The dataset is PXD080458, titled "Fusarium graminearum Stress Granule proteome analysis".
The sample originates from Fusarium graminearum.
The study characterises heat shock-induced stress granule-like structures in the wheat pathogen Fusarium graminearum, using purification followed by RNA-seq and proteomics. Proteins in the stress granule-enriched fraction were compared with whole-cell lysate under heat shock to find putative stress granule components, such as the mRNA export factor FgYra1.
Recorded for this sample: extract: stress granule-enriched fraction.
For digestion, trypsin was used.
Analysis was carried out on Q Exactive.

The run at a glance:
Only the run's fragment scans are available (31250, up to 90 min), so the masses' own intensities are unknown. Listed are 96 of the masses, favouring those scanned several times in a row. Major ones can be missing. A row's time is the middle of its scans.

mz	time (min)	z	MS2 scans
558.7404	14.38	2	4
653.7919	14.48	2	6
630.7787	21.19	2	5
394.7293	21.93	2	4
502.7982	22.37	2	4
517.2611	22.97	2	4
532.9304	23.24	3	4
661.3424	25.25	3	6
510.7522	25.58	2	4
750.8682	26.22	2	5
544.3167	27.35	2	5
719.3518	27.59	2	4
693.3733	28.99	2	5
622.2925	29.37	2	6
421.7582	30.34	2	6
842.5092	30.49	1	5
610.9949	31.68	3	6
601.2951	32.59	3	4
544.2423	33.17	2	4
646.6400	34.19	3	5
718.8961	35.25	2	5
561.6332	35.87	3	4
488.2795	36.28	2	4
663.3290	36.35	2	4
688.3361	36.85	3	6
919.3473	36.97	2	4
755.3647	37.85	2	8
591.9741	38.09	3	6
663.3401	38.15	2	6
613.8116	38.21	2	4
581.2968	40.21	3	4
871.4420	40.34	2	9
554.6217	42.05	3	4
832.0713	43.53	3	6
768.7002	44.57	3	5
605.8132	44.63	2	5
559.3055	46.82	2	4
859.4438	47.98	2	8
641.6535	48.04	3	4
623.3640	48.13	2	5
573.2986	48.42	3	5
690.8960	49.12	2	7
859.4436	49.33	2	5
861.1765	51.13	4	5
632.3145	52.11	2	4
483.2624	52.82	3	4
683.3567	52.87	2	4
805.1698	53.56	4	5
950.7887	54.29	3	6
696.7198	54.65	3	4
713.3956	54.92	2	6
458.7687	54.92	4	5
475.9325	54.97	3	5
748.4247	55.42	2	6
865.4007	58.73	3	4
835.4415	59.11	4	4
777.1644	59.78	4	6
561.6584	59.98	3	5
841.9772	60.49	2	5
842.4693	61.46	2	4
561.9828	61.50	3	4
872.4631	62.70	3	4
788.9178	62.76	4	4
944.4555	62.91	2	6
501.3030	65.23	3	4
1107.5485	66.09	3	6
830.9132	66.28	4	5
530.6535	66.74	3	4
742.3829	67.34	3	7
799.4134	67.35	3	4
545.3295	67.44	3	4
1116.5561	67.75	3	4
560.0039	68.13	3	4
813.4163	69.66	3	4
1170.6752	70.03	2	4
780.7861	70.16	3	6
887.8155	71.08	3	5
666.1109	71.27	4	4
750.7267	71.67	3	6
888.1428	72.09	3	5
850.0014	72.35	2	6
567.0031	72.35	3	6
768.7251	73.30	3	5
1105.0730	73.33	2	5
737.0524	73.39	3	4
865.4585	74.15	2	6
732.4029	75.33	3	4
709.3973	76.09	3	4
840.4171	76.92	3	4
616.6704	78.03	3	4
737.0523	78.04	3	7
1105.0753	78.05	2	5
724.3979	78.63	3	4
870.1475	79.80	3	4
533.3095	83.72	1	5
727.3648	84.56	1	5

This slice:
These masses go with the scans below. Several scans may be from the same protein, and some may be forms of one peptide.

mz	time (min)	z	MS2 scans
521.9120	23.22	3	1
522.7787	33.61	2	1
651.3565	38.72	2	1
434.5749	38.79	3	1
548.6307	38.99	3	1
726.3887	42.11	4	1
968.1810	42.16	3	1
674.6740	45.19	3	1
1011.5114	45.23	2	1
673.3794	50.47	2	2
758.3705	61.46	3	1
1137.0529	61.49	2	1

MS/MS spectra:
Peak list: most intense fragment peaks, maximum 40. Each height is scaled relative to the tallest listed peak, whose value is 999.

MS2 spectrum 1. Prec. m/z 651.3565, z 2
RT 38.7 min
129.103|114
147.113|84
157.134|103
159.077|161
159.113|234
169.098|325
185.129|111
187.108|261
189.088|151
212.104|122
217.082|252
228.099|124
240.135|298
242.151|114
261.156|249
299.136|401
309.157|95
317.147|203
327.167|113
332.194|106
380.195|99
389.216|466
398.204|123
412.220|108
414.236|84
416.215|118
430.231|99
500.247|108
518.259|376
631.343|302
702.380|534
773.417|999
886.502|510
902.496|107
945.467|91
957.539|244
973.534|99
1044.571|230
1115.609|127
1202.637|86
Possible peptides:
  VSASAIAAIEGAGGK, probability 99%
What each peak is: [(129.103, "y1-H2O"), (147.113, "y1"), (157.134, "internal AI-CO"), (159.077, "internal SA"), (159.113, "a2"), (169.098, "b2-H2O"), (185.129, "internal AI"), (187.108, "b2"), (240.135, "b3-H2O"), (261.156, "y3"), (317.147, "internal SASA"), (327.167, "b4-H2O"), (332.194, "y4"), (389.216, "y5"), (398.204, "b5-H2O"), (416.215, "b5"), (500.247, "y6-H2O"), (518.259, "y6"), (631.343, "y7"), (702.380, "y8"), (773.417, "y9"), (886.502, "y10"), (957.539, "y11"), (1044.571, "y12"), (1115.609, "y13"), (1202.637, "y14")]

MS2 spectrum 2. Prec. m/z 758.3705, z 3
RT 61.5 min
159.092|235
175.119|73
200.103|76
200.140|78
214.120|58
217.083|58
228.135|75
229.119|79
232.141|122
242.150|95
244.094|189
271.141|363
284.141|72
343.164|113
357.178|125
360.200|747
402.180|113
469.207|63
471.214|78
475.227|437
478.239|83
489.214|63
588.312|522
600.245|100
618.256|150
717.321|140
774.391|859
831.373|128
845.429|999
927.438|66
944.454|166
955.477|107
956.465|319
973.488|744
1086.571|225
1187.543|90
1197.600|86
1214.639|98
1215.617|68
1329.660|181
Possible peptides:
  AAQMSEVNIDQIQAWIDQGR, probability 99%
What each peak is: [(159.092, "immonium W"), (175.119, "y1"), (200.103, "internal AQ"), (200.140, "internal NI-CO"), (214.120, "internal VN"), (217.083, "internal SE"), (228.135, "internal NI"), (229.119, "internal EV"), (232.141, "y2"), (242.150, "internal QI"), (244.094, "internal DQ"), (271.141, "b3"), (343.164, "internal EVN"), (357.178, "internal IDQ"), (360.200, "y3"), (402.180, "b4"), (475.227, "y4"), (478.239, "y8-H2O++"), (489.214, "b5"), (588.312, "y5"), (600.245, "b6-H2O"), (618.256, "b6"), (717.321, "b7"), (774.391, "y6"), (831.373, "b8"), (845.429, "y7"), (944.454, "b9"), (955.477, "y8-H2O"), (956.465, "y8-NH3"), (973.488, "y8"), (1086.571, "y9"), (1187.543, "b11"), (1197.600, "y10-NH3"), (1214.639, "y10"), (1329.660, "y11")]

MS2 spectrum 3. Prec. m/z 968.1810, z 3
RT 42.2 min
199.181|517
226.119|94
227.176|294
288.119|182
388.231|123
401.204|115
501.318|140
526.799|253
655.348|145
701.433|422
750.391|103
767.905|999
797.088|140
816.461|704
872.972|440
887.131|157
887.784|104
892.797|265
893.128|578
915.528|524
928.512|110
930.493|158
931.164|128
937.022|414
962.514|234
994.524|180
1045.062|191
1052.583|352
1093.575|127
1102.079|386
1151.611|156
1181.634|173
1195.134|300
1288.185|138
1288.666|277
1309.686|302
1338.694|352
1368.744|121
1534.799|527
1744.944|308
Possible peptides:
  LLTGESVNTDKPLPQGAEHVDTVLAAAR, probability 99%
What each peak is: [(199.181, "a2"), (226.119, "internal PQ"), (227.176, "b2"), (288.119, "internal TGE"), (388.231, "y4"), (401.204, "internal LTGE"), (501.318, "y5"), (526.799, "y10++"), (655.348, "y13++"), (701.433, "y7"), (767.905, "y15++"), (816.461, "y8"), (872.972, "y17++"), (892.797, "y26+++"), (893.128, "y26+++ isotope"), (915.528, "y9"), (928.512, "y18-NH3++"), (930.493, "y27+++"), (937.022, "y18++"), (962.514, "precursor-NH3+++"), (994.524, "b19++"), (1045.062, "y20++"), (1052.583, "y10"), (1093.575, "y21-NH3++"), (1102.079, "y21++"), (1151.611, "y22++"), (1181.634, "y11"), (1195.134, "y23++"), (1309.686, "y13"), (1338.694, "y26++"), (1368.744, "b13"), (1534.799, "y15"), (1744.944, "y17")]

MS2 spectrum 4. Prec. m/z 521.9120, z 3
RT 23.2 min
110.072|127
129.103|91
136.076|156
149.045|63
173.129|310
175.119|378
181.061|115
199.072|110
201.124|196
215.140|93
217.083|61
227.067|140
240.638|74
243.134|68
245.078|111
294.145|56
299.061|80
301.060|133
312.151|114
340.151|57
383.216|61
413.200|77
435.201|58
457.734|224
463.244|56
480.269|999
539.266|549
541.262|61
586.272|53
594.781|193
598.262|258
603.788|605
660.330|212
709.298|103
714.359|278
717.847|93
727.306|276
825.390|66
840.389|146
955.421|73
Possible peptides:
  EDIEYYRDPAHR, probability 99%
What each peak is: [(110.072, "immonium H"), (136.076, "immonium Y"), (175.119, "y1"), (215.140, "internal IE-CO"), (217.083, "a2"), (227.067, "b2-H2O"), (240.638, "y4++"), (243.134, "internal IE"), (245.078, "b2"), (340.151, "b3-H2O"), (383.216, "y3"), (435.201, "internal YRD"), (457.734, "y7++"), (463.244, "y4-NH3"), (480.269, "y4"), (539.266, "y8++"), (594.781, "y9-H2O++"), (598.262, "internal YYRD"), (603.788, "y9++"), (660.330, "y10++"), (717.847, "y11++")]

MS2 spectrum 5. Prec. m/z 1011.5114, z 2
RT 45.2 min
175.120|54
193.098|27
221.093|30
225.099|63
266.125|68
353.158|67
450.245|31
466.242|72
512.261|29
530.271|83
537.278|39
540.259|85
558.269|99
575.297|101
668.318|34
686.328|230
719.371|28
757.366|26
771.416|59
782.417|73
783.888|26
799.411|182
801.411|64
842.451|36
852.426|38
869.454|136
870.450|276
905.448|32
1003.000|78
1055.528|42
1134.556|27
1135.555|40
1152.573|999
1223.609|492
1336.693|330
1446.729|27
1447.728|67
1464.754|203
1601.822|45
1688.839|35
Possible peptides:
  GYLSHQLAPGESPSLYFR, probability 99%
What each peak is: [(175.120, "y1"), (193.098, "a2"), (221.093, "b2"), (225.099, "internal SH"), (266.125, "internal HQ"), (353.158, "internal SHQ"), (450.245, "internal HQLA"), (466.242, "internal LSHQ"), (530.271, "a5"), (540.259, "b5-H2O"), (558.269, "b5"), (668.318, "b6-H2O"), (686.328, "b6"), (771.416, "a7"), (782.417, "y6"), (799.411, "b7"), (801.411, "y14++"), (842.451, "a8"), (869.454, "y7"), (870.450, "b8"), (1003.000, "precursor-NH3++"), (1055.528, "y9"), (1134.556, "y10-H2O"), (1135.555, "b11-H2O"), (1152.573, "y10"), (1223.609, "y11"), (1336.693, "y12"), (1447.728, "y13-NH3"), (1464.754, "y13"), (1601.822, "y14"), (1688.839, "y15")]

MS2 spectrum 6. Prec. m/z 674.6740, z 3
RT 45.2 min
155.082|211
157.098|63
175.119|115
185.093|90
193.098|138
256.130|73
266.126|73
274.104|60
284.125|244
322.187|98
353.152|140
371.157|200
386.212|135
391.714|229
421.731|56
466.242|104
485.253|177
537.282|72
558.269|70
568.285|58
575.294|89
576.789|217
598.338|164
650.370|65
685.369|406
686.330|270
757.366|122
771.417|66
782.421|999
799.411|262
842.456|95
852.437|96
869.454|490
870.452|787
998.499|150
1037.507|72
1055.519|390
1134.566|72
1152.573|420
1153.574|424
The same neutral mass as scan 5, at another charge and at about the same time. Shared peaks include that scan's b6, b7, b8, y1, y6, y7, y9 and y10.
Possible peptides:
  GYLSHQLAPGESPSLYFR, probability 99%
What each peak is: [(155.082, "internal PG"), (157.098, "internal SP-CO"), (175.119, "y1"), (185.093, "internal SP"), (193.098, "a2"), (266.126, "internal HQ"), (274.104, "internal GES"), (284.125, "internal PGE"), (322.187, "y2"), (371.157, "internal PGES"), (391.714, "y6++"), (466.242, "internal LSHQ"), (485.253, "y3"), (558.269, "b5"), (568.285, "b11-H2O++"), (576.789, "y10++"), (598.338, "y4"), (685.369, "y5"), (686.330, "b6"), (771.417, "a7"), (782.421, "y6"), (799.411, "b7"), (842.456, "a8"), (852.437, "b8-H2O"), (869.454, "y7"), (870.452, "b8"), (998.499, "y8"), (1037.507, "y9-H2O"), (1055.519, "y9"), (1134.566, "y10-H2O"), (1152.573, "y10"), (1153.574, "b11")]

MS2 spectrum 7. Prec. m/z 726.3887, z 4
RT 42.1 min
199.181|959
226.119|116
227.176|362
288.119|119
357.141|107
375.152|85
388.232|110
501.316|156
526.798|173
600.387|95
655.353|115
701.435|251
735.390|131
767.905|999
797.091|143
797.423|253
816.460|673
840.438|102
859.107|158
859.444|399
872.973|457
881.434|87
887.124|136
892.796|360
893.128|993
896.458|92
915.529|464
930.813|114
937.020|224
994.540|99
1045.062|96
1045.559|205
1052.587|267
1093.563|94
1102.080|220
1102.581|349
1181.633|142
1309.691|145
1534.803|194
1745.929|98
The same neutral mass as scan 3, at another charge and at about the same time. The peaks in common include that scan's y13++, y15, y15++, y17++, y18++, y20++, y21++ and y26+++.
Possible peptides:
  LLTGESVNTDKPLPQGAEHVDTVLAAAR, probability 99%
What each peak is: [(199.181, "a2"), (226.119, "internal PQ"), (227.176, "b2"), (288.119, "internal TGE"), (375.152, "internal TGES"), (388.232, "y4"), (501.316, "y5"), (526.798, "y10++"), (600.387, "y6"), (655.353, "y13++"), (701.435, "y7"), (767.905, "y15++"), (797.091, "y23+++"), (797.423, "b15++"), (816.460, "y8"), (859.107, "y25+++"), (859.444, "y25+++ isotope"), (872.973, "y17++"), (892.796, "y26+++"), (893.128, "y26+++ isotope"), (915.529, "y9"), (937.020, "y18++"), (994.540, "y19++"), (1045.062, "y20++"), (1045.559, "y20++ isotope"), (1052.587, "y10"), (1093.563, "y21-NH3++"), (1102.080, "y21++"), (1102.581, "y21++ isotope"), (1181.633, "y11"), (1309.691, "y13"), (1534.803, "y15")]

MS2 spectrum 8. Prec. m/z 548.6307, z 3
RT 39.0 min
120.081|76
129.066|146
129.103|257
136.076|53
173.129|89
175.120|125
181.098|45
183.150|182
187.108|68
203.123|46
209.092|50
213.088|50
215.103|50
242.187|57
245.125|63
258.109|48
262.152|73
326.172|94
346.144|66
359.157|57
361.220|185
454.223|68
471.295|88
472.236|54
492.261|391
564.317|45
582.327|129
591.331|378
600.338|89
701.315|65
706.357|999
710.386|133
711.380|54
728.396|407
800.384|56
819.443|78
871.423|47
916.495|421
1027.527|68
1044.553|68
Possible peptides:
  GAETLKQPIDVMVSR, probability 99%
What each peak is: [(129.066, "b2"), (175.120, "y1"), (187.108, "internal VS"), (215.103, "internal DV"), (242.187, "internal LK"), (245.125, "y2-NH3"), (258.109, "b3"), (262.152, "y2"), (326.172, "internal PID"), (346.144, "internal DVM"), (359.157, "b4"), (361.220, "y3"), (471.295, "internal TLKQ"), (472.236, "b5"), (492.261, "y4"), (582.327, "b6-H2O"), (591.331, "y5"), (600.338, "b6"), (706.357, "y6"), (710.386, "b7-H2O"), (728.396, "b7"), (819.443, "y7"), (916.495, "y8"), (1027.527, "y9-NH3"), (1044.553, "y9")]

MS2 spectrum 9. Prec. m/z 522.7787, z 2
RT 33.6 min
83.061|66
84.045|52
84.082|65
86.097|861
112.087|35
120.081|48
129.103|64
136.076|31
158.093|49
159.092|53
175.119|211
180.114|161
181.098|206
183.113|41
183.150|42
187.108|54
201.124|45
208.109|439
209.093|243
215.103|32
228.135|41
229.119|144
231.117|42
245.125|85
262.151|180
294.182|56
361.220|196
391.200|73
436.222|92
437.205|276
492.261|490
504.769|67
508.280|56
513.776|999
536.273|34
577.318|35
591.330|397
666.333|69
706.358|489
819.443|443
Against scan 8, the neutral mass is about 599.33 Da lighter. Shared peaks include that scan's y1, y2, y3, y4, y5, y6 and y7.
Possible peptides:
  QPIDVMVSR, probability 99%
What each peak is: [(84.045, "immonium Q-NH3"), (86.097, "immonium L/I"), (112.087, "immonium R-NH3"), (158.093, "y1-NH3"), (175.119, "y1"), (187.108, "internal VS"), (201.124, "internal ID-CO"), (208.109, "b2-H2O"), (209.093, "b2-NH3"), (215.103, "internal DV"), (229.119, "internal ID"), (231.117, "internal VM"), (245.125, "y2-NH3"), (262.151, "y2"), (361.220, "y3"), (436.222, "b4-H2O"), (437.205, "b4-NH3"), (492.261, "y4"), (513.776, "precursor-H2O++"), (536.273, "b5-NH3"), (591.330, "y5"), (666.333, "b6-H2O"), (706.358, "y6"), (819.443, "y7")]

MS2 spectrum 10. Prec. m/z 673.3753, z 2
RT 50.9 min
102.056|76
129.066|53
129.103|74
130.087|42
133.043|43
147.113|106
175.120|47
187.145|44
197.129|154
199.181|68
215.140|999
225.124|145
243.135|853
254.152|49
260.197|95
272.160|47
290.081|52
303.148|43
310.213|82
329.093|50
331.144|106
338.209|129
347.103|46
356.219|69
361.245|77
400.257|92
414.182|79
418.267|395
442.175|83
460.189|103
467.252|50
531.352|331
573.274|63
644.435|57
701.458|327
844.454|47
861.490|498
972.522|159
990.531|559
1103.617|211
Possible peptides:
  ELIEC[Carbamidomethyl]GIIGTLK, probability 99%
What each peak is: [(102.056, "a1"), (129.103, "y1-H2O"), (130.087, "y1-NH3"), (133.043, "immonium C(cam)"), (147.113, "y1"), (215.140, "a2"), (225.124, "b2-H2O"), (243.135, "b2"), (254.152, "internal IGT-H2O"), (260.197, "y2"), (272.160, "internal IGT"), (290.081, "internal EC[Carbamidomethyl]"), (329.093, "internal EC[Carbamidomethyl]G-H2O"), (331.144, "internal C[Carbamidomethyl]GI"), (338.209, "b3-H2O"), (347.103, "internal EC[Carbamidomethyl]G"), (356.219, "b3"), (361.245, "y3"), (400.257, "y4-H2O"), (418.267, "y4"), (460.189, "internal IEC[Carbamidomethyl]G"), (467.252, "b4-H2O"), (531.352, "y5"), (644.435, "y6"), (701.458, "y7"), (844.454, "y8-NH3"), (861.490, "y8"), (972.522, "y9-H2O"), (990.531, "y9"), (1103.617, "y10")]

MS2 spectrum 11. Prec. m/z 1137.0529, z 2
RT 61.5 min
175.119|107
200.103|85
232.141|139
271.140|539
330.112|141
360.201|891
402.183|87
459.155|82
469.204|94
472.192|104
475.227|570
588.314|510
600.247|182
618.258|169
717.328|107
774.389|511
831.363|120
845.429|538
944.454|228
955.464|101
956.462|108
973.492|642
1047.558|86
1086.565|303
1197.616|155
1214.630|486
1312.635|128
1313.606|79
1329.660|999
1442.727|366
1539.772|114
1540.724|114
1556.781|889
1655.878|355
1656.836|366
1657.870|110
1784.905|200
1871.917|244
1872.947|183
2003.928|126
Same neutral mass as scan 2, at another charge and at about the same time. The peaks in common include scan 2's y4, y5, y6, y7, y8, y9, y10 and y11.
Possible peptides:
  AAQMSEVNIDQIQAWIDQGR, probability 99%
What each peak is: [(175.119, "y1"), (200.103, "internal AQ"), (232.141, "y2"), (271.140, "b3"), (360.201, "y3"), (402.183, "b4"), (472.192, "b5-NH3"), (475.227, "y4"), (588.314, "y5"), (600.247, "b6-H2O"), (618.258, "b6"), (717.328, "b7"), (774.389, "y6"), (831.363, "b8"), (845.429, "y7"), (944.454, "b9"), (955.464, "y8-H2O"), (956.462, "y8-NH3"), (973.492, "y8"), (1086.565, "y9"), (1197.616, "y10-NH3"), (1214.630, "y10"), (1312.635, "y11-NH3"), (1329.660, "y11"), (1442.727, "y12"), (1539.772, "y13-NH3"), (1556.781, "y13"), (1655.878, "y14"), (1784.905, "y15"), (1871.917, "y16")]

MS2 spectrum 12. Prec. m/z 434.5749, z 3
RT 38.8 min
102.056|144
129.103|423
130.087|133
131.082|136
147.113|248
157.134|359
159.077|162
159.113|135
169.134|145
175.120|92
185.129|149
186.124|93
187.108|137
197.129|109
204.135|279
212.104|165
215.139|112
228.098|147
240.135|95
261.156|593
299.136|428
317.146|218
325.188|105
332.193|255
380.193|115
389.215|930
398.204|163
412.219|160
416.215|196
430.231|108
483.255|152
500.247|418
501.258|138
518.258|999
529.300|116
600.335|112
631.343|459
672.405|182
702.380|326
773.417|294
The same neutral mass as scan 1, in a different charge state and at about the same time. Recurring here: scan 1's y1, y3, y4, y5, y6, y7, y8 and y9.
Possible peptides:
  VSASAIAAIEGAGGK, probability 99%
What each peak is: [(102.056, "immonium E"), (129.103, "y1-H2O"), (130.087, "y1-NH3"), (131.082, "y3++"), (147.113, "y1"), (157.134, "internal AI-CO"), (159.077, "internal SA"), (159.113, "a2"), (185.129, "internal AI"), (186.124, "y2-H2O"), (187.108, "b2"), (204.135, "y2"), (240.135, "b3-H2O"), (261.156, "y3"), (317.146, "internal SASA"), (332.193, "y4"), (389.215, "y5"), (398.204, "b5-H2O"), (416.215, "b5"), (500.247, "y6-H2O"), (518.258, "y6"), (529.300, "b6"), (600.335, "b7"), (631.343, "y7"), (702.380, "y8"), (773.417, "y9")]

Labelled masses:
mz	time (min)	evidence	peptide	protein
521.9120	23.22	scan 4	EDIEYYRDPAHR	Calcineurin-like phosphoesterase domain-containing protein (A0A4E9EHX9)
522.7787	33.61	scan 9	QPIDVMVSR	Calcineurin-like phosphoesterase domain-containing protein (A0A4E9EHX9)
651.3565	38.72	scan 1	VSASAIAAIEGAGGK	Calcineurin-like phosphoesterase domain-containing protein (A0A4E9EHX9)
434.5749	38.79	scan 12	VSASAIAAIEGAGGK	Calcineurin-like phosphoesterase domain-containing protein (A0A4E9EHX9)
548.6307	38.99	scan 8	GAETLKQPIDVMVSR	Calcineurin-like phosphoesterase domain-containing protein (A0A4E9EHX9)
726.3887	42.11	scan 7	LLTGESVNTDKPLPQGAEHVDTVLAAAR	Calcineurin-like phosphoesterase domain-containing protein (A0A4E9EHX9)
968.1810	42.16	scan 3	LLTGESVNTDKPLPQGAEHVDTVLAAAR	Calcineurin-like phosphoesterase domain-containing protein (A0A4E9EHX9)
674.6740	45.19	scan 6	GYLSHQLAPGESPSLYFR	Calcineurin-like phosphoesterase domain-containing protein (A0A4E9EHX9)
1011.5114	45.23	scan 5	GYLSHQLAPGESPSLYFR	Calcineurin-like phosphoesterase domain-containing protein (A0A4E9EHX9)
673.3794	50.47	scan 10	ELIEC[Carbamidomethyl]GIIGTLK	Calcineurin-like phosphoesterase domain-containing protein (A0A4E9EHX9)
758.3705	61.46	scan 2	AAQMSEVNIDQIQAWIDQGR	Calcineurin-like phosphoesterase domain-containing protein (A0A4E9EHX9)
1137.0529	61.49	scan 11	AAQMSEVNIDQIQAWIDQGR	Calcineurin-like phosphoesterase domain-containing protein (A0A4E9EHX9)

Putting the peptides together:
- Scans 1, 2, 3, 4, 5, 6, 7, 8, 9, 10, 11 and 12: 8 peptides of Calcineurin-like phosphoesterase domain-containing protein (FUG_LOCUS477413, A0A4E9EHX9, Gibberella zeae). These scans cover residues 386-405, 416-427, 436-465, 479-506 and 521-550 of its 573 residues.